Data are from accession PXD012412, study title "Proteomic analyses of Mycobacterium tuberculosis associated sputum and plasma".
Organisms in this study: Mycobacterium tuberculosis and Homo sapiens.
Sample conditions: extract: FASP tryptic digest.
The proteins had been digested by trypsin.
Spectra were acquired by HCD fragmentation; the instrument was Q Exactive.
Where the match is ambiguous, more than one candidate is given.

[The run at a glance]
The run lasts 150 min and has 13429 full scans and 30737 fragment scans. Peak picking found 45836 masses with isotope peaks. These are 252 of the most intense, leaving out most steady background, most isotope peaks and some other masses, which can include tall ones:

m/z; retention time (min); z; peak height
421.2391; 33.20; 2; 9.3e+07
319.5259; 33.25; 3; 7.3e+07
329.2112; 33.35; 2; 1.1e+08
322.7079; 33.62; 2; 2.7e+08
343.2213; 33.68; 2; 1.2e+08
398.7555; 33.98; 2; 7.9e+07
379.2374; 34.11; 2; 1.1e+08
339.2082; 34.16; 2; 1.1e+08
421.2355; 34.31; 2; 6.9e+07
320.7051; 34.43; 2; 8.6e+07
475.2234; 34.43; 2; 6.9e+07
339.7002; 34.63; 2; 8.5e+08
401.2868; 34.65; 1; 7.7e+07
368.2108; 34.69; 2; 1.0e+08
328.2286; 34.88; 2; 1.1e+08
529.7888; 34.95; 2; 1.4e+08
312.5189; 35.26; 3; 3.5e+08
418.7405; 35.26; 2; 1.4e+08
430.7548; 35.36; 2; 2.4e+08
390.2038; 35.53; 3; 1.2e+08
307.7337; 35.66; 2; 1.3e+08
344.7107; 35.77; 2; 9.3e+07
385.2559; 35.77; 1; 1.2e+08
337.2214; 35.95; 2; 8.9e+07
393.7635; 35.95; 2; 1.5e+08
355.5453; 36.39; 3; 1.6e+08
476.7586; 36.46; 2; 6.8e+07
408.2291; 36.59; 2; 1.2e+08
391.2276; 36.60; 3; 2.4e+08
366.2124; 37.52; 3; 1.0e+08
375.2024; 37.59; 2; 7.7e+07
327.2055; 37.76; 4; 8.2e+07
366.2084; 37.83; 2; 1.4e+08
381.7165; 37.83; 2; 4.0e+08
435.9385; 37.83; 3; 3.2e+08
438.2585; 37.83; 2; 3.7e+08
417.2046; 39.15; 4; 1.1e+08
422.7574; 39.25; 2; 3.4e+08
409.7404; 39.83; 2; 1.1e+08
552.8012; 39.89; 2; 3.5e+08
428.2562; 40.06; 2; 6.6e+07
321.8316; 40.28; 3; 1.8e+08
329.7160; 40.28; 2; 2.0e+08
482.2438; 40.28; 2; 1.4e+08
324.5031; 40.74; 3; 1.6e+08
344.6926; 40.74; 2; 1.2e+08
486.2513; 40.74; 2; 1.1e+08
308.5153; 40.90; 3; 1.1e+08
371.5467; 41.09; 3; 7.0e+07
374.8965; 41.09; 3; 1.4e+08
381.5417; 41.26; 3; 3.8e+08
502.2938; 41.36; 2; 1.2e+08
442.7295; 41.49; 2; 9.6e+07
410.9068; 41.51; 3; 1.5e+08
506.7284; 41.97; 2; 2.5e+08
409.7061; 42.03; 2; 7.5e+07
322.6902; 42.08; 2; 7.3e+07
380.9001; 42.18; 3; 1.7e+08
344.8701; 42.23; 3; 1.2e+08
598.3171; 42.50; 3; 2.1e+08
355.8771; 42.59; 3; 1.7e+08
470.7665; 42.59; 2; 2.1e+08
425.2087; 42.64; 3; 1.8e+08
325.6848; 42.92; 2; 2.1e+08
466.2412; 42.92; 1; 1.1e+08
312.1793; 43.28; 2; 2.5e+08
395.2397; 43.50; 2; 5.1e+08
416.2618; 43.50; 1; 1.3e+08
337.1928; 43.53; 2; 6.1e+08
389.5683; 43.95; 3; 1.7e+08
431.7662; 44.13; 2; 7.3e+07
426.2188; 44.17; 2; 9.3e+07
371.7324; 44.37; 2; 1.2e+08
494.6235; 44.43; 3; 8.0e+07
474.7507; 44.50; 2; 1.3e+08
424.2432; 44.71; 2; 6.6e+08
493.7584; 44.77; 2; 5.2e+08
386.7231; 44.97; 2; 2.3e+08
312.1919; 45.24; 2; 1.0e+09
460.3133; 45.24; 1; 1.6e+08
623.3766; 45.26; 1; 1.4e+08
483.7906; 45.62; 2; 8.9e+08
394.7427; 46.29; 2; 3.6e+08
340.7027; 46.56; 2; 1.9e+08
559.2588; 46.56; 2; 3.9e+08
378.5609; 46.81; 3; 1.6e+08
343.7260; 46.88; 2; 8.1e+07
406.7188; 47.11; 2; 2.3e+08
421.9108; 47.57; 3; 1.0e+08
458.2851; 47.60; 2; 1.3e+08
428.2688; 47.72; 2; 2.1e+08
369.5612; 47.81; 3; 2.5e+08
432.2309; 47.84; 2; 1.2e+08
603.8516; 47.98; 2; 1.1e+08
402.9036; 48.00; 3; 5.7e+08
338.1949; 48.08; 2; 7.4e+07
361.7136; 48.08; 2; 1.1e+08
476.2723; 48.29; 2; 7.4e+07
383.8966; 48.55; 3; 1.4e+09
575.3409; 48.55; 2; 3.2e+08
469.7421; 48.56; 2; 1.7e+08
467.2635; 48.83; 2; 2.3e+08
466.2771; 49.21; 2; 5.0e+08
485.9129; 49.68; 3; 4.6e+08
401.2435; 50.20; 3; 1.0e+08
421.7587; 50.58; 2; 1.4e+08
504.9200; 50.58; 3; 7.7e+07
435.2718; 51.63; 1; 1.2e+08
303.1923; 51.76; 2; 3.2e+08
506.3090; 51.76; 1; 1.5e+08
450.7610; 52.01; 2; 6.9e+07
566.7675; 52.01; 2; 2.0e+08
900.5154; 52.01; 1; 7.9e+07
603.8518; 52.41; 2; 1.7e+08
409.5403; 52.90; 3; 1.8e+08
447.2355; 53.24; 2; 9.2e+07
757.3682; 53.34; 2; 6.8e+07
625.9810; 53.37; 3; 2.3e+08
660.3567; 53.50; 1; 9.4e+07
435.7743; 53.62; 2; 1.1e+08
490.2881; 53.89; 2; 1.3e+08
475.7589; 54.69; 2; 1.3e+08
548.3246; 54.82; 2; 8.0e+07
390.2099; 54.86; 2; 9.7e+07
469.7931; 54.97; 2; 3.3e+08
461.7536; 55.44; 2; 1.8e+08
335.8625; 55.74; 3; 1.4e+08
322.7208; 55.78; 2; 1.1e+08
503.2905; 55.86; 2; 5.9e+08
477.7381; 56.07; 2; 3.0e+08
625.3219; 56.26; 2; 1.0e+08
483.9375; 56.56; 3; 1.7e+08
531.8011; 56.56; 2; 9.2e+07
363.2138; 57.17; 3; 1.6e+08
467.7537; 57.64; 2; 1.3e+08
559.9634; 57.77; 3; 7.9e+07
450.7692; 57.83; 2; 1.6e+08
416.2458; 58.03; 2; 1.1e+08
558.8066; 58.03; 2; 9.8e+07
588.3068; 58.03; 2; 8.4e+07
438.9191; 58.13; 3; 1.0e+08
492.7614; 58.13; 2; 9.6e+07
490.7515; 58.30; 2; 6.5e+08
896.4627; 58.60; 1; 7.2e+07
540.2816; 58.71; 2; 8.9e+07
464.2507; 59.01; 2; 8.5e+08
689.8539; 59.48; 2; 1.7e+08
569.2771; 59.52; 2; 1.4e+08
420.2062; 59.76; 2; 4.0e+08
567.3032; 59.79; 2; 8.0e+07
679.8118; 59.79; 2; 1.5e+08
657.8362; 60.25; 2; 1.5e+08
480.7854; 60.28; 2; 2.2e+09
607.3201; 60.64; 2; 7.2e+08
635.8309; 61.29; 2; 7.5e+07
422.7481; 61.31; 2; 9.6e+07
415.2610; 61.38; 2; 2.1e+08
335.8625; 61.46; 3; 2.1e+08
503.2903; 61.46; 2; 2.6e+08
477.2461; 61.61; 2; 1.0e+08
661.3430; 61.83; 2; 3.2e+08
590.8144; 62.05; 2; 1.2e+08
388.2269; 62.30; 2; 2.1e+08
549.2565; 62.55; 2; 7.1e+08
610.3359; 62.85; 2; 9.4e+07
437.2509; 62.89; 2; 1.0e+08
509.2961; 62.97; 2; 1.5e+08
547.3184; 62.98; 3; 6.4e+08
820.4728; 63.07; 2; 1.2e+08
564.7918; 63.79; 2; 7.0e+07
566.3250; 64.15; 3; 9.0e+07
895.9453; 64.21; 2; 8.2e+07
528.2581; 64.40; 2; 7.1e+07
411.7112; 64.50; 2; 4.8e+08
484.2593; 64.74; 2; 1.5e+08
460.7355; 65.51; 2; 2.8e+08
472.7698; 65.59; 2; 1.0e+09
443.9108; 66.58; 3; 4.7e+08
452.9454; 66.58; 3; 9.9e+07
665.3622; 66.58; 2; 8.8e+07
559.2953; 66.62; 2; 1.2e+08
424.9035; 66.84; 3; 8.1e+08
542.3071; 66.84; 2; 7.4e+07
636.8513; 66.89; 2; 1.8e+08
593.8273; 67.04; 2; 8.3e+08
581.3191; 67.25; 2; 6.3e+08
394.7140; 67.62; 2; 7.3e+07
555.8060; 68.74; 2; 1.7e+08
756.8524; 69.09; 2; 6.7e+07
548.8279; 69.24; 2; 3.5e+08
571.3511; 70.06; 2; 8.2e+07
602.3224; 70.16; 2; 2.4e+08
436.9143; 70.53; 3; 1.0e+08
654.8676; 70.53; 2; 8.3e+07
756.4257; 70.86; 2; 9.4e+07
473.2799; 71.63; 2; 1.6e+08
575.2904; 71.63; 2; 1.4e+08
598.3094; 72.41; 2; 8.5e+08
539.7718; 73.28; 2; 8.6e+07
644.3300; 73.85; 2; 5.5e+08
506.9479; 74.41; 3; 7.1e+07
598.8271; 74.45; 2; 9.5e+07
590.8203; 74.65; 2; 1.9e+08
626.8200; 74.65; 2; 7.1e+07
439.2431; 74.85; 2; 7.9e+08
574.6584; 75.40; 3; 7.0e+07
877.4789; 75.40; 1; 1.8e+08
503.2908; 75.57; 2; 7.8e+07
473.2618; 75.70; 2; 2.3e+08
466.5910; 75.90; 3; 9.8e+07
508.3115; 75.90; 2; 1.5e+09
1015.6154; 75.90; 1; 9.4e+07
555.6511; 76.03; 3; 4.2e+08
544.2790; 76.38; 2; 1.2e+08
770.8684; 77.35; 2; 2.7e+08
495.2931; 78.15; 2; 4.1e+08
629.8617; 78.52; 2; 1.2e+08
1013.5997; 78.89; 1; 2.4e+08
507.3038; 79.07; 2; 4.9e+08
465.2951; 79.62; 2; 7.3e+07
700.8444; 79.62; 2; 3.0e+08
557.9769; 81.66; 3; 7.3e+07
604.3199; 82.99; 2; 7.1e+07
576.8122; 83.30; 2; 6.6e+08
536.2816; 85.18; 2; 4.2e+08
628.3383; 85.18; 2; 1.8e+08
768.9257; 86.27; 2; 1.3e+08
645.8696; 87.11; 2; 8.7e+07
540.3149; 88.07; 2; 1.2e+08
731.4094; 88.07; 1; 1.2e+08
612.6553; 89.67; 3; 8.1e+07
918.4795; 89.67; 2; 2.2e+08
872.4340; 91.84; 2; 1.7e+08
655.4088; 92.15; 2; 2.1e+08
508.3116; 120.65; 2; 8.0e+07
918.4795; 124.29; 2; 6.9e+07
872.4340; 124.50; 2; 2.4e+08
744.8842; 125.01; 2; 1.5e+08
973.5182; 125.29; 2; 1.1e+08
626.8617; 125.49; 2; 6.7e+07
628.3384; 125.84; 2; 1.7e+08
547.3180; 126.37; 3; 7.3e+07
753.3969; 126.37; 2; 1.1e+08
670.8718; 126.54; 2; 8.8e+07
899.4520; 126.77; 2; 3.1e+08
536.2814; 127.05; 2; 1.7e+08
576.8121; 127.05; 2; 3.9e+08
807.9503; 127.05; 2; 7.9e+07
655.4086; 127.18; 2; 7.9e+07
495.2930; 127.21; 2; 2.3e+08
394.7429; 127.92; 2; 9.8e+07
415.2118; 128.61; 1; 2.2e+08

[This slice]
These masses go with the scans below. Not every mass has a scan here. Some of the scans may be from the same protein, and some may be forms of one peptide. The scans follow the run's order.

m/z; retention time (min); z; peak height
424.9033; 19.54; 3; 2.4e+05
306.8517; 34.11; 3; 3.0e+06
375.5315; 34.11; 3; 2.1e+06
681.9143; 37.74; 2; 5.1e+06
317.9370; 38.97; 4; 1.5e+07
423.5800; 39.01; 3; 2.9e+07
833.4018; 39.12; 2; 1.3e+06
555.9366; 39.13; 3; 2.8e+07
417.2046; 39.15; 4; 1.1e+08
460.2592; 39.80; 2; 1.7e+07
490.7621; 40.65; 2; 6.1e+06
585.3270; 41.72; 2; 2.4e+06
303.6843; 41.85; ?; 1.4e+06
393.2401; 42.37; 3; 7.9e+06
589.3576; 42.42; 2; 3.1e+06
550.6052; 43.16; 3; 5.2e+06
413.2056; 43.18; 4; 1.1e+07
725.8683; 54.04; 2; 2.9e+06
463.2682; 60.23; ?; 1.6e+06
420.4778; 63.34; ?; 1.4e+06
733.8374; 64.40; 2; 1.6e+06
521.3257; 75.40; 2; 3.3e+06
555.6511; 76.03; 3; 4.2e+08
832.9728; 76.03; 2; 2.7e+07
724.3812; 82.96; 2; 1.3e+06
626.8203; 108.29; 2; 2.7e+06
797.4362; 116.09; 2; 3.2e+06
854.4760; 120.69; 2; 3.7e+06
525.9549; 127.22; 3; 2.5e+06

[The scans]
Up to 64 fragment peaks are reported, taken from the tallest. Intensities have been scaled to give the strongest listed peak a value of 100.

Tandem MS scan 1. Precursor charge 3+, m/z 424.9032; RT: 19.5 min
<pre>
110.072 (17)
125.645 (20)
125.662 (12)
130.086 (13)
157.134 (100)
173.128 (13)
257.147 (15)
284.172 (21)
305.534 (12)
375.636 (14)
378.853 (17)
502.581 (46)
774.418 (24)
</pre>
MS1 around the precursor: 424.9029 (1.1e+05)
Rank 1: QLDRNLTFHK with an M+1 precursor
Reliability: 60%
Assignments: 284.17 y2 | 257.15 b4++ | 130.09 y1-NH3 | 110.07 immonium H

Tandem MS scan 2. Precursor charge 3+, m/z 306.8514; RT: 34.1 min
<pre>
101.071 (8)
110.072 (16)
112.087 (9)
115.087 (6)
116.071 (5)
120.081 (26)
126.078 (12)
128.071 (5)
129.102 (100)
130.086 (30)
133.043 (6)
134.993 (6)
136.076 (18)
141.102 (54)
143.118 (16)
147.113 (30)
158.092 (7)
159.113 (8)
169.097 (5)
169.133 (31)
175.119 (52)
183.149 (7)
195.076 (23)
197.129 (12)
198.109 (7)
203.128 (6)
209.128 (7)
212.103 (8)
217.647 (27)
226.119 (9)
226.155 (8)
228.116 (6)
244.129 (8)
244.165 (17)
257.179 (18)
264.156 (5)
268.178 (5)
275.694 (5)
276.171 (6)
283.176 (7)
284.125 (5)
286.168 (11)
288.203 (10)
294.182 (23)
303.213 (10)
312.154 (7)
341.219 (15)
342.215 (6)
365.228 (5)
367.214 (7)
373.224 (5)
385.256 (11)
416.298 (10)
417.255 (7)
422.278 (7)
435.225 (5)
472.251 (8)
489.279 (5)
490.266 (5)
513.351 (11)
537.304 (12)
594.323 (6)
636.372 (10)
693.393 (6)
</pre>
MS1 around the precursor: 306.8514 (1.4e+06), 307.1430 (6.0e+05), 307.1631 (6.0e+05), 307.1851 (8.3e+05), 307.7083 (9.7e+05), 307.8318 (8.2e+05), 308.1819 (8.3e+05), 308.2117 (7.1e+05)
Rank 1: (+57.02)-KPVDKFK
Reliability: 30%
Other contenders: K(+57.02)PVDKFK (25%); KPVD(+57.02)KFK (15%)
Positional isomers that this scan does not fully resolve.
Assignments for the first candidate: 147.11 y1 | 294.18 y2 | 422.28 y3 | 537.30 y4 | 636.37 y5 | 367.21 y6++ | 283.18 b2 | 129.10 y1-H2O | 130.09 y1-NH3 | 276.17 y2-H2O | 203.13 y3-NH3++ | 120.08 immonium F

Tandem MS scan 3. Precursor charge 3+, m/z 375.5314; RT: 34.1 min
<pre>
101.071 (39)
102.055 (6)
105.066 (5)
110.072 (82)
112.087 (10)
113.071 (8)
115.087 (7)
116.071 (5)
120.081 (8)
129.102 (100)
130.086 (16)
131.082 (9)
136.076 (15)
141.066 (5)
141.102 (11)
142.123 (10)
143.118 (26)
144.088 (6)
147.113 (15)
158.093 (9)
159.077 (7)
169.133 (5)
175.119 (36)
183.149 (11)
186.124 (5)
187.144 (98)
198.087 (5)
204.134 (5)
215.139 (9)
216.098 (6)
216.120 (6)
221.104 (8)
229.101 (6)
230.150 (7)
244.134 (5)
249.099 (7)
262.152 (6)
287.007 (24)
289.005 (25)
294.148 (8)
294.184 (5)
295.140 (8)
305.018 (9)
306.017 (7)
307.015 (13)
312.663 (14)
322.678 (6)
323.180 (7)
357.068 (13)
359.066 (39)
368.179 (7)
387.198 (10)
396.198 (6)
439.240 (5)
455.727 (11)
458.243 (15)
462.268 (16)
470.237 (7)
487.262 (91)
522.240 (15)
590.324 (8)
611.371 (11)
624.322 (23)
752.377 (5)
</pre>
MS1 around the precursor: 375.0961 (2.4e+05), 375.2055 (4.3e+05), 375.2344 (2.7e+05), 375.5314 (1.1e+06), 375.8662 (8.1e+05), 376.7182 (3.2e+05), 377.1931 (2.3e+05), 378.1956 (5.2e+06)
Rank 1: TIASQHPNTR
Reliability: 99%
Assignments: 175.12 y1 | 487.26 y4 | 244.13 y4++ | 624.32 y5 | 312.66 y5++ | 752.38 y6 | 455.73 y8++ | 215.14 b2 | 158.09 y1-NH3 | 470.24 y4-NH3 | 368.18 y6-NH3++ | 187.14 a2 | 101.07 immonium Q | 110.07 immonium H | 112.09 immonium R-NH3

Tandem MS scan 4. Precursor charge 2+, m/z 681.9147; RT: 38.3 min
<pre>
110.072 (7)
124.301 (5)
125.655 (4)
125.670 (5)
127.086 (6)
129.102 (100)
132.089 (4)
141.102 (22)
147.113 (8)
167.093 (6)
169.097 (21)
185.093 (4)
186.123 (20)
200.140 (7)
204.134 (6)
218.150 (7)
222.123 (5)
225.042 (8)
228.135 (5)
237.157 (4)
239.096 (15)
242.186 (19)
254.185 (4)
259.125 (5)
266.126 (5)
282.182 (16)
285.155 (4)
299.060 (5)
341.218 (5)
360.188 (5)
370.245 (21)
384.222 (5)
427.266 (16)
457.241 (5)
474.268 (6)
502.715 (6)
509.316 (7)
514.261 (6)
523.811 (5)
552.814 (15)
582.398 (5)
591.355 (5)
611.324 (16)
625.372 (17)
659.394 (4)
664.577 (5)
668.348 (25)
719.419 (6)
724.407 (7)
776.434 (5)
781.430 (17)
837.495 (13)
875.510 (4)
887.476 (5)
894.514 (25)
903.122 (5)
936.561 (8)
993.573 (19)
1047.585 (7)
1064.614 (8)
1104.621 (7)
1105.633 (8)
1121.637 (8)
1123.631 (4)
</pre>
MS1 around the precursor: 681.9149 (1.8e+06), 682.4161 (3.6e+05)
Rank 1: LKQVLLH(+57.02)QQAK
Reliability: 75%
Assignments: 147.11 y1 | 218.15 y2 | 474.27 y4 | 668.35 y5 | 781.43 y6 | 894.51 y7 | 993.57 y8 | 1121.64 y9 | 625.37 y10++ | 242.19 b2 | 370.25 b3 | 582.40 b5 | 509.32 b8++ | 129.10 y1-H2O | 200.14 y2-H2O | 457.24 y4-NH3 | 1104.62 y9-NH3 | 552.81 y9-NH3++ | 341.22 internal QVL | 110.07 immonium H | 1105.63 y9-NH3 M+1

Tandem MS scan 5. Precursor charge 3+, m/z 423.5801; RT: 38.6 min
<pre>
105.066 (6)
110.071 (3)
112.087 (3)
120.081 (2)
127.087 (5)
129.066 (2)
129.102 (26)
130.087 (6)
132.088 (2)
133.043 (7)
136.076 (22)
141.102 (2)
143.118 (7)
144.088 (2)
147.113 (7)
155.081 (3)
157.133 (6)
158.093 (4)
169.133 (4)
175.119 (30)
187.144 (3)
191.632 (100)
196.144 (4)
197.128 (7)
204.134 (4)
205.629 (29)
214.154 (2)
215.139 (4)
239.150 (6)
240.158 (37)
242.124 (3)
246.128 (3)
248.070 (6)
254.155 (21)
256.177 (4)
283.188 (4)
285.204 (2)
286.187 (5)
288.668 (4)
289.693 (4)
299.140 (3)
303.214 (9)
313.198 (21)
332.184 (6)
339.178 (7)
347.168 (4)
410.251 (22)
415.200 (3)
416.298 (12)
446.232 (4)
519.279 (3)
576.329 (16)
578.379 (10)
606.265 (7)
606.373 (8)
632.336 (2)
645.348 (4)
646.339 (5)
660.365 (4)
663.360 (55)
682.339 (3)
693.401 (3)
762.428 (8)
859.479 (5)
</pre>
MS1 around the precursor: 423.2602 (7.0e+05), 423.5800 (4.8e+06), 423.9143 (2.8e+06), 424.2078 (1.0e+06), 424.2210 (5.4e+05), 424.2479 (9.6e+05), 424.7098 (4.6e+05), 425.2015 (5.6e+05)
Rank 1: VRGPPVSC(+57.02)IKR
Reliability: 99%
Assignments: 175.12 y1 | 303.21 y2 | 416.30 y3 | 576.33 y4 | 288.67 y4++ | 663.36 y5 | 332.18 y5++ | 762.43 y6 | 859.48 y7 | 256.18 b2 | 313.20 b3 | 410.25 b4 | 205.63 b4++ | 254.16 b5++ | 606.37 b6 | 693.40 b7 | 158.09 y1-NH3 | 286.19 y2-NH3 | 645.35 y5-H2O | 646.34 y5-NH3 | 239.15 b2-NH3 | 120.08 b2-NH3++ | 285.20 a3 | 578.38 a6 | 127.09 internal GP-CO | 155.08 internal GP | 169.13 internal PV-CO | 197.13 internal PV | 248.07 internal SC(+57.02) | 112.09 immonium R-NH3 | 133.04 immonium C(cam)

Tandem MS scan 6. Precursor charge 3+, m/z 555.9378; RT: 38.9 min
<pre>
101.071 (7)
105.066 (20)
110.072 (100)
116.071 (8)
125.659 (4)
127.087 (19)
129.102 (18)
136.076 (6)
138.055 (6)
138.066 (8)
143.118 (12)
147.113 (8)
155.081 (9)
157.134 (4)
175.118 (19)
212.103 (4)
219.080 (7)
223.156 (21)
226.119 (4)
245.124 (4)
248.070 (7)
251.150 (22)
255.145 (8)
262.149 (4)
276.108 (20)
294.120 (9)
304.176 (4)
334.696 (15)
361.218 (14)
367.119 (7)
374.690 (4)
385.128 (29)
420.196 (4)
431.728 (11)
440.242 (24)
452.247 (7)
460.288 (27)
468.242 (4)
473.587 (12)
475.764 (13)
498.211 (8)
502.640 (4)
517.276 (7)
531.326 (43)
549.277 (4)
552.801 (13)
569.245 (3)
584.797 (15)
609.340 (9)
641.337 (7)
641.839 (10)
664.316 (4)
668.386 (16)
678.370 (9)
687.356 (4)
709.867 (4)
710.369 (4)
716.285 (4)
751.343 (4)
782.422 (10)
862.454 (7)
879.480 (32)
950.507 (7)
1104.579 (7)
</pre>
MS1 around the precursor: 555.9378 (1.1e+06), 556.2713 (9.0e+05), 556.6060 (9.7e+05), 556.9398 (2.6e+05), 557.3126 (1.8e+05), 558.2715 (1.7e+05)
Rank 1: SC(+57.02)HLAM(+15.99)APNHAVVSR
Reliability: 99%
Assignments: 175.12 y1 | 262.15 y2 | 361.22 y3 | 460.29 y4 | 531.33 y5 | 668.39 y6 | 334.70 y6++ | 782.42 y7 | 879.48 y8 | 440.24 y8++ | 950.51 y9 | 475.76 y9++ | 549.28 y10++ | 584.80 y11++ | 641.34 y12++ | 709.87 y13++ | 248.07 b2 | 385.13 b3 | 498.21 b4 | 569.25 b5 | 716.29 b6 | 245.12 y2-NH3 | 862.45 y8-NH3 | 431.73 y8-NH3++ | 517.28 y10-CH4SO++ | 552.80 y11-CH4SO++ | 609.34 y12-CH4SO++ | 367.12 b3-H2O | 212.10 internal PN | 219.08 internal AM(+15.99) | 223.16 internal HL-CO | 251.15 internal HL | 420.20 internal APNH | 110.07 immonium H | 641.84 y12++ M+1 | 710.37 y13++ M+1

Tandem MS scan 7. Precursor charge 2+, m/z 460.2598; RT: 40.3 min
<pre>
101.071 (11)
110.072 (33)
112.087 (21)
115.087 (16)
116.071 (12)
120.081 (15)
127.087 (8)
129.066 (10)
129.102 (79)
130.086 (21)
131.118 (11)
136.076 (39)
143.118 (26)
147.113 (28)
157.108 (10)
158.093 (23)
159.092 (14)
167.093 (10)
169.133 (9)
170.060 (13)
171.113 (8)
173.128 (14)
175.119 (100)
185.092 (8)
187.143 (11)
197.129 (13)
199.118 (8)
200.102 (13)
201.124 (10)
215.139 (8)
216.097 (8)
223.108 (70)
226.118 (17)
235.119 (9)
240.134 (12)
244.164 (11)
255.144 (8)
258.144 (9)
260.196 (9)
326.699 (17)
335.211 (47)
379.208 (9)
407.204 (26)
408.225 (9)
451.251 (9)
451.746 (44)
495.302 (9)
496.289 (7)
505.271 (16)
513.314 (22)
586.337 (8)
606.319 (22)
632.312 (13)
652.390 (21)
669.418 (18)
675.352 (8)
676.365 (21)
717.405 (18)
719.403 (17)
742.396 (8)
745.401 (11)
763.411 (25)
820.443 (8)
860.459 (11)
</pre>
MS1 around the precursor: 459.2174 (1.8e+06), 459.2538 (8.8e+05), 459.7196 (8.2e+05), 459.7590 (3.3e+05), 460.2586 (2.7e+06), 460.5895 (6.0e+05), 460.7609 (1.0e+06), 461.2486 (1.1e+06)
Rank 1: RSYPQLR
Reliability: 95%
Assignments: 175.12 y1 | 513.31 y4 | 763.41 y6 | 407.20 b3 | 632.31 b5 | 745.40 b6 | 157.11 y1-H2O | 158.09 y1-NH3 | 495.30 y4-H2O | 496.29 y4-NH3 | 379.21 a3 | 717.41 a6 | 451.25 prec-H2O++ | 451.75 prec-NH3++ | 101.07 immonium Q | 112.09 immonium R-NH3 | 136.08 immonium Y

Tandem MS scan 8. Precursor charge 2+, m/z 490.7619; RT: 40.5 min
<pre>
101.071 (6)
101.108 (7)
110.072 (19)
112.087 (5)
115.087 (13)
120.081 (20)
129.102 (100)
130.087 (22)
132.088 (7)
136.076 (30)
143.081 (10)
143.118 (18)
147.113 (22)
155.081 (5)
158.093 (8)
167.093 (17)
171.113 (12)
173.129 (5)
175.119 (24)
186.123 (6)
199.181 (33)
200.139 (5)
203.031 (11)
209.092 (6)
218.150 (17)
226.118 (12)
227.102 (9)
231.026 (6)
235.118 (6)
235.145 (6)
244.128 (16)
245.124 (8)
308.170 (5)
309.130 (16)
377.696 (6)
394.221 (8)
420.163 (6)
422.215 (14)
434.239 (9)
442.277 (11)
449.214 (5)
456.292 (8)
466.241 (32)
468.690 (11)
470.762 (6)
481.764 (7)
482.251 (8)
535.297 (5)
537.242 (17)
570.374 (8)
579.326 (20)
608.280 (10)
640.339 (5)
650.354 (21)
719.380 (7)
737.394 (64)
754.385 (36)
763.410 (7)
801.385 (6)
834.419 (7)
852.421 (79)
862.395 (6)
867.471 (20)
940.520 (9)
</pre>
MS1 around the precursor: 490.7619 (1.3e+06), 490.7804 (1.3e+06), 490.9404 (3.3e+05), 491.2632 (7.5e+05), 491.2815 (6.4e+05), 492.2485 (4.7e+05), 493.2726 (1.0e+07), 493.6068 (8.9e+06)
Rank 1: KDSAIGFSR
Reliability: 99%
Assignments: 175.12 y1 | 466.24 y4 | 579.33 y5 | 650.35 y6 | 737.39 y7 | 852.42 y8 | 244.13 b2 | 719.38 b7 | 158.09 y1-NH3 | 245.12 y2-NH3 | 449.21 y4-NH3 | 834.42 y8-H2O | 226.12 b2-H2O | 227.10 b2-NH3 | 101.11 a1 | 482.25 prec-NH3++ | 112.09 immonium R-NH3 | 120.08 immonium F

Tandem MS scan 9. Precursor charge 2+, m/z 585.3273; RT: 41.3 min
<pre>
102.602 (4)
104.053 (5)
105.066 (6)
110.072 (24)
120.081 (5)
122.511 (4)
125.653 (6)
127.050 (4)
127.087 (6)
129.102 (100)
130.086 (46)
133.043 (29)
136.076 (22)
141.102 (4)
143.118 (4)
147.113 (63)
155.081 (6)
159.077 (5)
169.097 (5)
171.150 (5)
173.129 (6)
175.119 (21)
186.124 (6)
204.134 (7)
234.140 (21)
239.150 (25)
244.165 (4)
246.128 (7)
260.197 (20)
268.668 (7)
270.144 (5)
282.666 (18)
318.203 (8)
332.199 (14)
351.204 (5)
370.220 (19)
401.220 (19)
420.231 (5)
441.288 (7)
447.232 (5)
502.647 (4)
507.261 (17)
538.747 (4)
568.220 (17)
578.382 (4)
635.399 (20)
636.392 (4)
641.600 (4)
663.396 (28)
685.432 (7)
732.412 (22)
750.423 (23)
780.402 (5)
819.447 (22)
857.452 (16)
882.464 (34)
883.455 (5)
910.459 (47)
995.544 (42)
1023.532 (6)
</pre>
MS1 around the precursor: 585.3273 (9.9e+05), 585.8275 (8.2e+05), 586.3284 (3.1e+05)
Rank 1: (+57.02)-VRGPPVSC(+57.02)IK
Reliability: 70%
Assignments: 147.11 y1 | 260.20 y2 | 420.23 y3 | 507.26 y4 | 857.45 y8 | 370.22 b3 | 282.67 b5++ | 663.40 b6 | 332.20 b6++ | 750.42 b7 | 910.46 b8 | 1023.53 b9 | 130.09 y1-NH3 | 995.54 y9-H2O | 732.41 b7-H2O | 129.10 a1 | 635.40 a6 | 882.46 a8 | 127.09 internal GP-CO | 155.08 internal GP | 351.20 internal GPPV | 133.04 immonium C(cam)

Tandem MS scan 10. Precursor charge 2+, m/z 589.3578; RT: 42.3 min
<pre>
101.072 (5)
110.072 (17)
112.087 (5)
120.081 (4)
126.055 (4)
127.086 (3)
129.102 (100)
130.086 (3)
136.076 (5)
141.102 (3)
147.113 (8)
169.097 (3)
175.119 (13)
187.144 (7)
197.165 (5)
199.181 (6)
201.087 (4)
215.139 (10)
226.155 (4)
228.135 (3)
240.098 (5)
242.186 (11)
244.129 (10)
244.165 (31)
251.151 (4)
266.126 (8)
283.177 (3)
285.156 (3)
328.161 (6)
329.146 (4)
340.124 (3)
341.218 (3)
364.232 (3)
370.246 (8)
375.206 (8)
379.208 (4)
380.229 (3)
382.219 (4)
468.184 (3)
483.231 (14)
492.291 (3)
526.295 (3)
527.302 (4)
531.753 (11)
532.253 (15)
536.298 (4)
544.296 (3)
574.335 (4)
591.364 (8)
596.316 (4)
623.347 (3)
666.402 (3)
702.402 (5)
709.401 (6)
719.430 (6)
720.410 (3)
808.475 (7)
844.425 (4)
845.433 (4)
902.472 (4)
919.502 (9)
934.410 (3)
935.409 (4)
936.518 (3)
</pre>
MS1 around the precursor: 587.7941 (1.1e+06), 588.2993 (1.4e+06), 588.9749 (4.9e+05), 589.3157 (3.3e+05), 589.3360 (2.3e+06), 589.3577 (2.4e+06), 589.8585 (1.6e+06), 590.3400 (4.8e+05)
Rank 1: LKQVLLHQQA
Reliability: 99%
Assignments: 483.23 y4 | 596.32 y5 | 709.40 y6 | 808.48 y7 | 936.52 y8 | 242.19 b2 | 370.25 b3 | 201.09 y2-NH3 | 328.16 y3-H2O | 329.15 y3-NH3 | 919.50 y8-NH3 | 101.07 immonium Q | 110.07 immonium H

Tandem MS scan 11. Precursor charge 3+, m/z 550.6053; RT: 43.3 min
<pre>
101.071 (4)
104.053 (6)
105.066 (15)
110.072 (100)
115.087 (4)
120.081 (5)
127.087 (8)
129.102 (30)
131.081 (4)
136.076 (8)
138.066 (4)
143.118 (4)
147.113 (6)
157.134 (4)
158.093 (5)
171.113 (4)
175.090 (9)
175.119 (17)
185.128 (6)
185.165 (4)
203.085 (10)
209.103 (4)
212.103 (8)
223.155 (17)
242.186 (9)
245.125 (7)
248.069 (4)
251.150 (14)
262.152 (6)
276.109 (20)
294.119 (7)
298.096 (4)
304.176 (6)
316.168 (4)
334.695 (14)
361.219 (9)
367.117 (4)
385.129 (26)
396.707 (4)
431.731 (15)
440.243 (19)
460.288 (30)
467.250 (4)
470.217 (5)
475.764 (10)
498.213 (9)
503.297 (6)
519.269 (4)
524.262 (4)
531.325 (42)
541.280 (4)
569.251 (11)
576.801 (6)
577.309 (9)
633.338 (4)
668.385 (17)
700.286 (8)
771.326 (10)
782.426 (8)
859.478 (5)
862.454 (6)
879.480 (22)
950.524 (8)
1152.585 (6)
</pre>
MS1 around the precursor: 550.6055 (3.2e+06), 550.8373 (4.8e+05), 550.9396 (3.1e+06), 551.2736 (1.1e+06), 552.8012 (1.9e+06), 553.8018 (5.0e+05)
Against scan 6, the neutral mass is about 16.00 Da lighter. The peaks in common include that scan's y5, y6, y6++, y7, y8, y8++, y9 and y9++. Shifted by that mass, divided by the ion's charge: scan 6's b6 to 700.29, y10++ to 541.28, y11++ to 576.80, y12++ to 633.34.
Rank 1: SC(+57.02)HLAMAPNHAVVSR
Reliability: 99%
Assignments: 175.12 y1 | 262.15 y2 | 361.22 y3 | 460.29 y4 | 531.33 y5 | 668.39 y6 | 334.70 y6++ | 782.43 y7 | 879.48 y8 | 440.24 y8++ | 950.52 y9 | 475.76 y9++ | 541.28 y10++ | 1152.59 y11 | 576.80 y11++ | 633.34 y12++ | 248.07 b2 | 385.13 b3 | 498.21 b4 | 569.25 b5 | 700.29 b6 | 771.33 b7 | 158.09 y1-NH3 | 245.13 y2-NH3 | 862.45 y8-NH3 | 431.73 y8-NH3++ | 467.25 y9-NH3++ | 367.12 b3-H2O | 470.22 a4 | 143.12 internal AV-CO | 157.13 internal LA-CO | 171.11 internal AV | 175.09 internal AM-CO | 185.13 internal LA | 203.09 internal AM | 209.10 internal HA | 212.10 internal PN | 223.16 internal HL-CO | 251.15 internal HL | 298.10 internal C(+57.02)H | 316.17 internal LAM | 519.27 internal PNHAV | 104.05 immonium M | 110.07 immonium H

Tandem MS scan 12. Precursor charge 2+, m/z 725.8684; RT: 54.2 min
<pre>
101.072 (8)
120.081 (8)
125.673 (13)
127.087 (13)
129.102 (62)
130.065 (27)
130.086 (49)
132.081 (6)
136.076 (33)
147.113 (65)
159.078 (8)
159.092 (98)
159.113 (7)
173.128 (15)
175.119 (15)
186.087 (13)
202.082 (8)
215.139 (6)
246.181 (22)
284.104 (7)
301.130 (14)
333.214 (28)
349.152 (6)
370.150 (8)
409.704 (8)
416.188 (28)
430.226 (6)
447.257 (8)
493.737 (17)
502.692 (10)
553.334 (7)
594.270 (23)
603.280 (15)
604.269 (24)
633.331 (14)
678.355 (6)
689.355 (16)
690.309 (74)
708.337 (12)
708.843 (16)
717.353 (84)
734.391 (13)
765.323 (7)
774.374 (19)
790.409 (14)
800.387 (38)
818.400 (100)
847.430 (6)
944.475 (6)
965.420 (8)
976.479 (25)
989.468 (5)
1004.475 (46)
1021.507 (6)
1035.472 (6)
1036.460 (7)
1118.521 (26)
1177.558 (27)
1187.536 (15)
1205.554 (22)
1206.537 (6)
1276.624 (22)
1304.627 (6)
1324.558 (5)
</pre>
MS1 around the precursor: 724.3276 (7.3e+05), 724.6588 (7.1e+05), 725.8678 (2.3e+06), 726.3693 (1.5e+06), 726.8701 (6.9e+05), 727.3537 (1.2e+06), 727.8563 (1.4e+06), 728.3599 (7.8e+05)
Rank 1: (+57.02)-RSDTSLTWNSVK
Reliability: 45%
Other contenders: RSD(+57.02)TSLTWNSVK (25%)
Positional isomers that this scan does not fully resolve.
Assignments for the first candidate: 147.11 y1 | 246.18 y2 | 333.21 y3 | 447.26 y4 | 633.33 y5 | 416.19 b3 | 604.27 b5 | 717.35 b6 | 818.40 b7 | 409.70 b7++ | 1004.48 b8 | 1118.52 b9 | 1205.55 b10 | 603.28 b10++ | 1304.63 b11 | 129.10 y1-H2O | 130.09 y1-NH3 | 430.23 y4-NH3 | 800.39 b7-H2O | 493.74 b8-H2O++ | 1187.54 b10-H2O | 594.27 b10-H2O++ | 689.36 a6 | 790.41 a7 | 976.48 a8 | 1177.56 a10 | 1276.62 a11 | 202.08 internal NS | 215.14 internal LT | 301.13 internal WN | 159.09 immonium W

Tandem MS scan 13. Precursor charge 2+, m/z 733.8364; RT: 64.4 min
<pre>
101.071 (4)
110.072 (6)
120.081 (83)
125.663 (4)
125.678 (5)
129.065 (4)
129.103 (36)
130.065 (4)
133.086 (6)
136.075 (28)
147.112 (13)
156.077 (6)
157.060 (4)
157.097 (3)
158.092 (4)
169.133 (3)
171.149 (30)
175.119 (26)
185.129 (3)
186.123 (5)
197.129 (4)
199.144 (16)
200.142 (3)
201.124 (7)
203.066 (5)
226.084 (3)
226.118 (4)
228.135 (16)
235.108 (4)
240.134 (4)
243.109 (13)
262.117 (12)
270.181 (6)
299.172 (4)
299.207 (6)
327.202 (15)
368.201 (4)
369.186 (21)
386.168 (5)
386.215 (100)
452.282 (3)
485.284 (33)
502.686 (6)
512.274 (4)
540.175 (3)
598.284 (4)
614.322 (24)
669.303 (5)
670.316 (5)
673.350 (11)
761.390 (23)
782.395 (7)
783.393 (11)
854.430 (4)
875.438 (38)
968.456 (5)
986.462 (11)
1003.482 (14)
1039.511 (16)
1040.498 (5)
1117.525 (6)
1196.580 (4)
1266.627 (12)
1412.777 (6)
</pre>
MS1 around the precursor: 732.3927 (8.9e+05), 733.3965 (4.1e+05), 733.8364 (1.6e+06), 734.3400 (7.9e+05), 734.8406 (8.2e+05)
Rank 1: SDFNQNFEVPNR
Reliability: 99%
Assignments: 175.12 y1 | 386.22 y3 | 485.28 y4 | 614.32 y5 | 761.39 y6 | 875.44 y7 | 1003.48 y8 | 1117.53 y9 | 203.07 b2 | 158.09 y1-NH3 | 368.20 y3-H2O | 369.19 y3-NH3 | 986.46 y8-NH3 | 169.13 internal VP-CO | 197.13 internal VP | 243.11 internal NQ | 262.12 internal FN | 101.07 immonium Q | 120.08 immonium F

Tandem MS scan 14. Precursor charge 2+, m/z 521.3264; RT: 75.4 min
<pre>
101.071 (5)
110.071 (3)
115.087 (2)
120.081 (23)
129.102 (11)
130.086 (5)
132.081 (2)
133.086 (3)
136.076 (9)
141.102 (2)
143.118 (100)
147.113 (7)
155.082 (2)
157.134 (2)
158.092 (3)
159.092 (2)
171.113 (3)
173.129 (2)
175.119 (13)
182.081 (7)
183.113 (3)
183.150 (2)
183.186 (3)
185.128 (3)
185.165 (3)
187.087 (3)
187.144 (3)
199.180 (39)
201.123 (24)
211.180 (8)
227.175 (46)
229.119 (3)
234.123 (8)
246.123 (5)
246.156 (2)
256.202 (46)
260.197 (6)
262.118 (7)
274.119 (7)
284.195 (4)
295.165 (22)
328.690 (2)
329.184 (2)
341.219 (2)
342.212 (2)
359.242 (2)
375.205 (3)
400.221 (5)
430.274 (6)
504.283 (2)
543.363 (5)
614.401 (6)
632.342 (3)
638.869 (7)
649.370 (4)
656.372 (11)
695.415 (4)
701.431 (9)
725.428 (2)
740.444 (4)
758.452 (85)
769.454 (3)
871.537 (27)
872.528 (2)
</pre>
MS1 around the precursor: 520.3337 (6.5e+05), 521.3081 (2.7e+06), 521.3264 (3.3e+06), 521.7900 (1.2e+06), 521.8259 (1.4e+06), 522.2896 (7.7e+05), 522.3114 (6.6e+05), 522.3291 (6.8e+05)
Rank 1: (+57.02)-LLGSALALAR
Reliability: 85%
Assignments: 175.12 y1 | 246.16 y2 | 359.24 y3 | 430.27 y4 | 543.36 y5 | 614.40 y6 | 701.43 y7 | 758.45 y8 | 871.54 y9 | 171.11 b1 | 284.20 b2 | 341.22 b3 | 158.09 y1-NH3 | 342.21 y3-NH3 | 740.44 y8-H2O | 143.12 a1 | 256.20 a2 | 157.13 internal AL-CO | 185.13 internal AL | 329.18 internal LGSA

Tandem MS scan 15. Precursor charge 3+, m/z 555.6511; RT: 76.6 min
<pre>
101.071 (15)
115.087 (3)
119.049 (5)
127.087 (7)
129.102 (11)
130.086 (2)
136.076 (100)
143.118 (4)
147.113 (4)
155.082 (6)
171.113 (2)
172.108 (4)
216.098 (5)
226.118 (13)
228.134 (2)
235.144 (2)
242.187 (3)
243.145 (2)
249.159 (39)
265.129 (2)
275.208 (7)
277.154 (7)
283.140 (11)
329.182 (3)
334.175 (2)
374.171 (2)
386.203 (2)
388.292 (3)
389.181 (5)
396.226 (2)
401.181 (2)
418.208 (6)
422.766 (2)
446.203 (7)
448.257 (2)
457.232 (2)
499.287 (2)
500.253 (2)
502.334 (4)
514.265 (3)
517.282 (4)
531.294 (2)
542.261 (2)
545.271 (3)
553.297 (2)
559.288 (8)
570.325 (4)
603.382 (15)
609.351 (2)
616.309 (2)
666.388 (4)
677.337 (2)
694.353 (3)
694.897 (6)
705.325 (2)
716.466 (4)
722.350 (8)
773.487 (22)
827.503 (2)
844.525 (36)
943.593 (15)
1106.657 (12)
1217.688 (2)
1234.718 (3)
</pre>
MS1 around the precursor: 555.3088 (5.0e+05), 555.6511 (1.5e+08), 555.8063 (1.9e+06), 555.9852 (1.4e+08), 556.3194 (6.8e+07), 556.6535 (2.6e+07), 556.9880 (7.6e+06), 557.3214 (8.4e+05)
Rank 1: YLGPQYVAGITNLKK
Reliability: 99%
Assignments: 147.11 y1 | 275.21 y2 | 388.29 y3 | 502.33 y4 | 603.38 y5 | 716.47 y6 | 773.49 y7 | 844.53 y8 | 422.77 y8++ | 943.59 y9 | 1106.66 y10 | 1234.72 y11 | 666.39 y12++ | 694.90 y13++ | 277.15 b2 | 334.18 b3 | 559.29 b5 | 722.35 b6 | 129.10 y1-H2O | 130.09 y1-NH3 | 827.50 y8-NH3 | 1217.69 y11-NH3 | 609.35 y11-NH3++ | 542.26 b5-NH3 | 705.33 b6-NH3 | 249.16 a2 | 531.29 a5 | 694.35 a6 | 127.09 internal GP-CO | 143.12 internal LG-CO | 155.08 internal GP | 171.11 internal LG | 216.10 internal TN | 226.12 internal PQ | 228.13 internal NL | 242.19 internal LK | 283.14 internal GPQ | 329.18 internal ITN | 386.20 internal GITN | 389.18 internal PQY | 396.23 internal LGPQ | 446.20 internal GPQY | 616.31 internal PQYVAG | 101.07 immonium Q | 136.08 immonium Y

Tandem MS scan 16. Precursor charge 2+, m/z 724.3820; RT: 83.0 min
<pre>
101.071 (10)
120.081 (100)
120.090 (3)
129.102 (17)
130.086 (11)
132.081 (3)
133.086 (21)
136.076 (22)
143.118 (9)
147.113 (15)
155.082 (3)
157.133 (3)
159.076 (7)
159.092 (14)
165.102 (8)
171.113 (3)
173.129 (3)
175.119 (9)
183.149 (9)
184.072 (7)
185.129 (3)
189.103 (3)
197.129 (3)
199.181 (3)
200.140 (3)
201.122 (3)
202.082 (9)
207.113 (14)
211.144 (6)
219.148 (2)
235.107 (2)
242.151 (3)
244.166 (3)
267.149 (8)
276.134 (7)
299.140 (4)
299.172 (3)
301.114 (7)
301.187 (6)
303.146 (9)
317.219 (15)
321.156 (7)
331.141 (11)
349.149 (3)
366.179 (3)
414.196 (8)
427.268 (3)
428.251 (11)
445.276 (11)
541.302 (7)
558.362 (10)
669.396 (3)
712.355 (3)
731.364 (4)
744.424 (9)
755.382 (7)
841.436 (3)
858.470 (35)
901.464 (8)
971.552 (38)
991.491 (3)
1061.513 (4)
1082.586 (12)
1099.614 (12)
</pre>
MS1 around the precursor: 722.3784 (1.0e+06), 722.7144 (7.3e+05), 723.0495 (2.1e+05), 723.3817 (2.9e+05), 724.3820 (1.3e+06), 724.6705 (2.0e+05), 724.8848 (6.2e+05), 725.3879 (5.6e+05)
Rank 1: GGSFQLNE(+57.02)LQGLK
Reliability: 90%
Assignments: 147.11 y1 | 317.22 y3 | 445.28 y4 | 558.36 y5 | 744.42 y6 | 858.47 y7 | 971.55 y8 | 1099.61 y9 | 202.08 b3 | 349.15 b4 | 129.10 y1-H2O | 130.09 y1-NH3 | 427.27 y4-H2O | 428.25 y4-NH3 | 841.44 y7-NH3 | 1082.59 y9-NH3 | 541.30 y9-H2O++ | 184.07 b3-H2O | 331.14 b4-H2O | 321.16 a4 | 143.12 internal GL-CO | 171.11 internal GL | 207.11 internal SF-CO | 235.11 internal SF | 242.15 internal QL | 276.13 internal FQ | 299.17 internal LQG | 301.11 internal NE(+57.02) | 414.20 internal LNE(+57.02) | 101.07 immonium Q | 120.08 immonium F

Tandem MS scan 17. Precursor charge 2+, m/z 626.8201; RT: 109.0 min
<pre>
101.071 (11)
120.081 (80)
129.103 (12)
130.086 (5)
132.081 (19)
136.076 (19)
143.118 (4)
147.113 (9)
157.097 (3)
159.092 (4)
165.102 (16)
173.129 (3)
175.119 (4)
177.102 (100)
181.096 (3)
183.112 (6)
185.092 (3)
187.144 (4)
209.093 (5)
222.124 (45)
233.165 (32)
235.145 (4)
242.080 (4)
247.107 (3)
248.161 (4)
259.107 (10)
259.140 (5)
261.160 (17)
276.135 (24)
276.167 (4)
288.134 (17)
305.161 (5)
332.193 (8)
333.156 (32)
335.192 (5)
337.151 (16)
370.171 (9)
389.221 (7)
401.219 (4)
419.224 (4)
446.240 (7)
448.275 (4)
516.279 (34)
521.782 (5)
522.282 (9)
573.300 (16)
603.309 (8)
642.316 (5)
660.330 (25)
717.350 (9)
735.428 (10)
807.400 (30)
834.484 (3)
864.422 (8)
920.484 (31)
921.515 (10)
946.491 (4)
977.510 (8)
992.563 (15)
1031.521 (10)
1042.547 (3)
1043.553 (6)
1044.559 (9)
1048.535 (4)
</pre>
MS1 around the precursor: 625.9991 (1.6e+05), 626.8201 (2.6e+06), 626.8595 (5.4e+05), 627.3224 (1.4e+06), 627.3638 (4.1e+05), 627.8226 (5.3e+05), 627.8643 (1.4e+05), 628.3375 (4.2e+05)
Rank 1: (+57.02)-FQLFGSPSGQK
Reliability: 90%
Assignments: 147.11 y1 | 332.19 y3 | 419.22 y4 | 516.28 y5 | 603.31 y6 | 660.33 y7 | 807.40 y8 | 920.48 y9 | 1048.54 y10 | 333.16 b2 | 446.24 b3 | 129.10 y1-H2O | 130.09 y1-NH3 | 642.32 y7-H2O | 1031.52 y10-NH3 | 177.10 a1 | 305.16 a2 | 157.10 internal SP-CO | 185.09 internal SP | 233.17 internal LF-CO | 261.16 internal LF | 370.17 internal PSGQ | 389.22 internal QLF | 101.07 immonium Q | 120.08 immonium F

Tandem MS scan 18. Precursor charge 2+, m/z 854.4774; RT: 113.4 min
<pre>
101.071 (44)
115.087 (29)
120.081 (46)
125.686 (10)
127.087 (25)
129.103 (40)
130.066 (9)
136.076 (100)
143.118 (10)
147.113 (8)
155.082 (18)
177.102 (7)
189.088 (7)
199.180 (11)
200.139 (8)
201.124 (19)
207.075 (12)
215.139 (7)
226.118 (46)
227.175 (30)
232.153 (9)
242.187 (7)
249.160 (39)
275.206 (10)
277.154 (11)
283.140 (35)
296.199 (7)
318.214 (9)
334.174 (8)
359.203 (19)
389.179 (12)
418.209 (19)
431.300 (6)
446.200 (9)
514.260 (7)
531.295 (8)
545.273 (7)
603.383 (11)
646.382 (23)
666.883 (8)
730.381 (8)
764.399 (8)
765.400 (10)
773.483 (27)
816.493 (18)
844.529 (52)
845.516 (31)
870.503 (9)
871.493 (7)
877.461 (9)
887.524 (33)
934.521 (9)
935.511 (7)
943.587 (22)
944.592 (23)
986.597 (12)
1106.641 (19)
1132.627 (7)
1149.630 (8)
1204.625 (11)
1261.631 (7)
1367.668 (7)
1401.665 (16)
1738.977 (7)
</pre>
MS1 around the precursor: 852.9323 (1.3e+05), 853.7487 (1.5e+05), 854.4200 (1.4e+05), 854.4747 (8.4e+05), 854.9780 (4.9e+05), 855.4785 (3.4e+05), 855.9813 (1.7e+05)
Against scan 15, the neutral mass is about 43.01 Da heavier. The peaks in common include scan 15's b2, b3 and y1. Moved by the same mass: that scan's y2 to 318.21, y3 to 431.30, y5 to 646.38, y7 to 816.49, y8 to 887.52.
Rank 1: YLGPQYVAGITNLK(+43.01)K
Reliability: 70%
Other contenders: (+43.01)-YLGPQYVAGITNLKK (15%)
Positional isomers that this scan does not fully resolve.
Assignments for the first candidate: 147.11 y1 | 318.21 y2 | 431.30 y3 | 646.38 y5 | 816.49 y7 | 887.52 y8 | 986.60 y9 | 277.15 b2 | 334.17 b3 | 129.10 y1-H2O | 870.50 y8-NH3 | 1132.63 y10-NH3 | 249.16 a2 | 283.14 internal GPQ | 389.18 internal PQY | 446.20 internal GPQY | 101.07 immonium Q | 136.08 immonium Y

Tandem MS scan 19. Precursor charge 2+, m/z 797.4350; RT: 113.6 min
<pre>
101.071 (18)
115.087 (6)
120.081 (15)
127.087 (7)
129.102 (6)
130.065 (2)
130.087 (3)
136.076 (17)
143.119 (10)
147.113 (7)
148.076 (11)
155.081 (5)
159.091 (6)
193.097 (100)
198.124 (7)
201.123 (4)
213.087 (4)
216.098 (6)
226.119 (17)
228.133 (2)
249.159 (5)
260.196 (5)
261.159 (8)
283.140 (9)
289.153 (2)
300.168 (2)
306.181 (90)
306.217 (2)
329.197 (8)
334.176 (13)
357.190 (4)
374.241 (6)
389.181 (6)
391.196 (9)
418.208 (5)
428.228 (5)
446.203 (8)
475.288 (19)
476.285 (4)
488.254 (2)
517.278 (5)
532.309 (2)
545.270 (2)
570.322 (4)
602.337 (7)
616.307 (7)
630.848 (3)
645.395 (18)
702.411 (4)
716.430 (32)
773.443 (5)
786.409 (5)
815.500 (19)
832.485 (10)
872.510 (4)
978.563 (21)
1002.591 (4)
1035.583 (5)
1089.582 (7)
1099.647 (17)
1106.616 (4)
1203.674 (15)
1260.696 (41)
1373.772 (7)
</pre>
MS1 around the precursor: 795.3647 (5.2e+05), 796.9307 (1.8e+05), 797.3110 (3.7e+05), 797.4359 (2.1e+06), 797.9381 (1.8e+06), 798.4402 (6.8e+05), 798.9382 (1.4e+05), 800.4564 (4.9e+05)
Relative to scan 15, the neutral mass is about 71.08 Da lighter. Shared peaks include scan 15's y1. Shifted by that mass, divided by the ion's charge: that scan's y6 to 645.40, y12++ to 630.85.
Rank 1: (+57.02)-YLGPQYVAGITNLK
Reliability: 80%
Assignments: 147.11 y1 | 260.20 y2 | 374.24 y3 | 475.29 y4 | 645.40 y6 | 716.43 y7 | 815.50 y8 | 978.56 y9 | 1106.62 y10 | 1203.67 y11 | 602.34 y11++ | 1260.70 y12 | 630.85 y12++ | 1373.77 y13 | 334.18 b2 | 391.20 b3 | 488.25 b4 | 616.31 b5 | 129.10 y1-H2O | 130.09 y1-NH3 | 1089.58 y10-NH3 | 193.10 a1 | 306.18 a2 | 127.09 internal GP-CO | 155.08 internal GP | 198.12 internal PQ-CO | 216.10 internal TN | 226.12 internal PQ | 228.13 internal NL | 283.14 internal GPQ | 389.18 internal PQY | 446.20 internal GPQY | 101.07 immonium Q | 136.08 immonium Y

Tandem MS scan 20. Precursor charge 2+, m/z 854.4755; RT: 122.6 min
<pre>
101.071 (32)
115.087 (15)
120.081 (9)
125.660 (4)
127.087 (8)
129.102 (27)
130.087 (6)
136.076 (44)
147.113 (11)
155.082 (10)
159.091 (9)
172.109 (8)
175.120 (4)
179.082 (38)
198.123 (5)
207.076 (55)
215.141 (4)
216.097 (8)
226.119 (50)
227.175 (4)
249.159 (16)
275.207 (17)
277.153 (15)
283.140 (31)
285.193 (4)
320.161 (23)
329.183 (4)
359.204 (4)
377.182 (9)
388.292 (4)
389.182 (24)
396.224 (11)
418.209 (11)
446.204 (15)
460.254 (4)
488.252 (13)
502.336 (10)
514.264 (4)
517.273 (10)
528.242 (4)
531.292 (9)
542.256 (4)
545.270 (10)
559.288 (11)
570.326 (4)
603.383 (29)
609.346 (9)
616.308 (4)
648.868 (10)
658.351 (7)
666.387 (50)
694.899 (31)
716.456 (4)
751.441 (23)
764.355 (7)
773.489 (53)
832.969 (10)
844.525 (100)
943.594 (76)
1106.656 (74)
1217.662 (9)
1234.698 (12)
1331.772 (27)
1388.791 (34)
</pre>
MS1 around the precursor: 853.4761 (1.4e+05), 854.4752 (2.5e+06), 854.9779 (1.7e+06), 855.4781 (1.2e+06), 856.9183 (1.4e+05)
Relative to scan 15, the neutral mass is about 43.00 Da heavier. Shared peaks include scan 15's y4, y5, y7, y8, y9, y10, y12++ and y13++. Shifted by that mass: scan 15's b2 to 320.16, b3 to 377.18.
Rank 1: (+43.01)-YLGPQYVAGITNLKK
Reliability: 90%
Assignments: 147.11 y1 | 275.21 y2 | 388.29 y3 | 502.34 y4 | 603.38 y5 | 773.49 y7 | 844.53 y8 | 943.59 y9 | 1106.66 y10 | 1331.77 y12 | 666.39 y12++ | 1388.79 y13 | 694.90 y13++ | 751.44 y14++ | 207.08 b1 | 320.16 b2 | 377.18 b3 | 129.10 y1-H2O | 130.09 y1-NH3 | 609.35 y11-NH3++ | 179.08 a1 | 127.09 internal GP-CO | 155.08 internal GP | 198.12 internal PQ-CO | 215.14 internal IT | 216.10 internal TN | 226.12 internal PQ | 283.14 internal GPQ | 329.18 internal ITN | 389.18 internal PQY | 396.22 internal LGPQ | 446.20 internal GPQY | 488.25 internal PQYV | 559.29 internal PQYVA | 616.31 internal PQYVAG | 101.07 immonium Q | 136.08 immonium Y

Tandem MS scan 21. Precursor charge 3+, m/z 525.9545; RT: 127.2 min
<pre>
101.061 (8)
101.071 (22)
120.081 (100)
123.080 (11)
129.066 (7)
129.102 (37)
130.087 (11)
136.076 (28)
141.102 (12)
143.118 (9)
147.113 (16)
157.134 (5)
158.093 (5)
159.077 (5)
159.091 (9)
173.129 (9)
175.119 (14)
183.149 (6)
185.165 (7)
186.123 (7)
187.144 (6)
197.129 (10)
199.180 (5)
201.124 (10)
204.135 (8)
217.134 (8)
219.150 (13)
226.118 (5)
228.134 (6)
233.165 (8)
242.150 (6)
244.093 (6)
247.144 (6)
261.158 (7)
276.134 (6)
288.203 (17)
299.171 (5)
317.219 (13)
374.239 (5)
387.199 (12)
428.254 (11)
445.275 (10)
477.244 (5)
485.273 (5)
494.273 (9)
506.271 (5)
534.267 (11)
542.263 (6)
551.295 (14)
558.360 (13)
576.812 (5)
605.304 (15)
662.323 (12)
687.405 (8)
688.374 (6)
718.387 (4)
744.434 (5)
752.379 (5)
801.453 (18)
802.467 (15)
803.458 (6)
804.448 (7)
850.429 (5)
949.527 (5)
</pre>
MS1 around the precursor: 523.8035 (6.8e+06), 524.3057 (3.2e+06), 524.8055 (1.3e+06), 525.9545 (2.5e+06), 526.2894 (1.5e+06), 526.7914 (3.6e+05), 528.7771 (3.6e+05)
Relative to scan 16, the neutral mass is about 128.09 Da heavier. The peaks in common include scan 16's y1, y3, y4 and y5.
Rank 1: (+57.02)-KGGSFQLNELQGLK
Reliability: 60%
Other contenders: K(+57.02)GGSFQLNELQGLK (10%)
Positional isomers that this scan does not fully resolve.
Assignments for the first candidate: 147.11 y1 | 317.22 y3 | 445.28 y4 | 558.36 y5 | 687.41 y6 | 801.45 y7 | 186.12 b1 | 387.20 b4 | 534.27 b5 | 662.32 b6 | 129.10 y1-H2O | 130.09 y1-NH3 | 428.25 y4-NH3 | 226.12 b2-NH3 | 506.27 a5 | 299.17 internal LQG | 101.07 immonium Q | 120.08 immonium F

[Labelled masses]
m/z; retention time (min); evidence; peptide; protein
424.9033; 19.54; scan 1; QLDRNLTFHK with an M+1 precursor (uncertain); CYBB, if the peptide is right
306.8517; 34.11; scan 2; (+57.02)-KPVDKFK (only a guess); LTF, if the peptide is right
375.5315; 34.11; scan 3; TIASQHPNTR; CYBB
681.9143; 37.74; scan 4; LKQVLLH(+57.02)QQAK (uncertain); LTF, if the peptide is right
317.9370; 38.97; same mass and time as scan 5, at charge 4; VRGPPVSC(+57.02)IKR; LTF
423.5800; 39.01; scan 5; VRGPPVSC(+57.02)IKR; LTF
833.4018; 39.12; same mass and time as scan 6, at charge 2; SC(+57.02)HLAM(+15.99)APNHAVVSR; LTF
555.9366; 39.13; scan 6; SC(+57.02)HLAM(+15.99)APNHAVVSR; LTF
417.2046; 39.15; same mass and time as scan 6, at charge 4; SC(+57.02)HLAM(+15.99)APNHAVVSR; LTF
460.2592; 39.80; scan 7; RSYPQLR; ANXA1
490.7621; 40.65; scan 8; KDSAIGFSR; LTF
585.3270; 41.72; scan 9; (+57.02)-VRGPPVSC(+57.02)IK (uncertain); LTF, if the peptide is right
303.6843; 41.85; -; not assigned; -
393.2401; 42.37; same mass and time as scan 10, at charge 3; LKQVLLHQQA; LTF
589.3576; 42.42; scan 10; LKQVLLHQQA; LTF
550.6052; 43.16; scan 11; SC(+57.02)HLAMAPNHAVVSR; LTF
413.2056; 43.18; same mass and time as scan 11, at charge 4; SC(+57.02)HLAMAPNHAVVSR; LTF
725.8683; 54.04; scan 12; (+57.02)-RSDTSLTWNSVK (only a guess); LTF, if the peptide is right
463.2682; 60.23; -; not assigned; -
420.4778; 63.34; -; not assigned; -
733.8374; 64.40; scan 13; SDFNQNFEVPNR; MNDA
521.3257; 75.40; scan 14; (+57.02)-LLGSALALAR; CYBB
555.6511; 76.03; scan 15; YLGPQYVAGITNLKK; LTF
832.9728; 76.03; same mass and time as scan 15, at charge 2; YLGPQYVAGITNLKK; LTF
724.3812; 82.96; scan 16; GGSFQLNE(+57.02)LQGLK; LTF
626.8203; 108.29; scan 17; (+57.02)-FQLFGSPSGQK; LTF
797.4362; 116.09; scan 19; (+57.02)-YLGPQYVAGITNLK (uncertain); LTF, if the peptide is right
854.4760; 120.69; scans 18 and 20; (+43.01)-YLGPQYVAGITNLKK; LTF
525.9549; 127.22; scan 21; (+57.02)-KGGSFQLNELQGLK (uncertain); LTF, if the peptide is right

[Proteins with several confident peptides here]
- Scans 3 and 14: 2 peptides of NADPH oxidase 2 (CYBB, P04839). These scans cover residues 45-54 and 522-531 of its 570 residues. Scan 1 may belong here too.
- Scans 5, 6, 8, 10, 11, 15, 16, 17, 18 and 20: 7 peptides of Lactotransferrin (LTF, P02788). These scans cover residues 48-58, 120-132, 305-315, 320-328, 607-621, 628-637 and 681-695 of its 710 residues. Scans 2, 4, 9, 12, 19 and 21 may belong here too.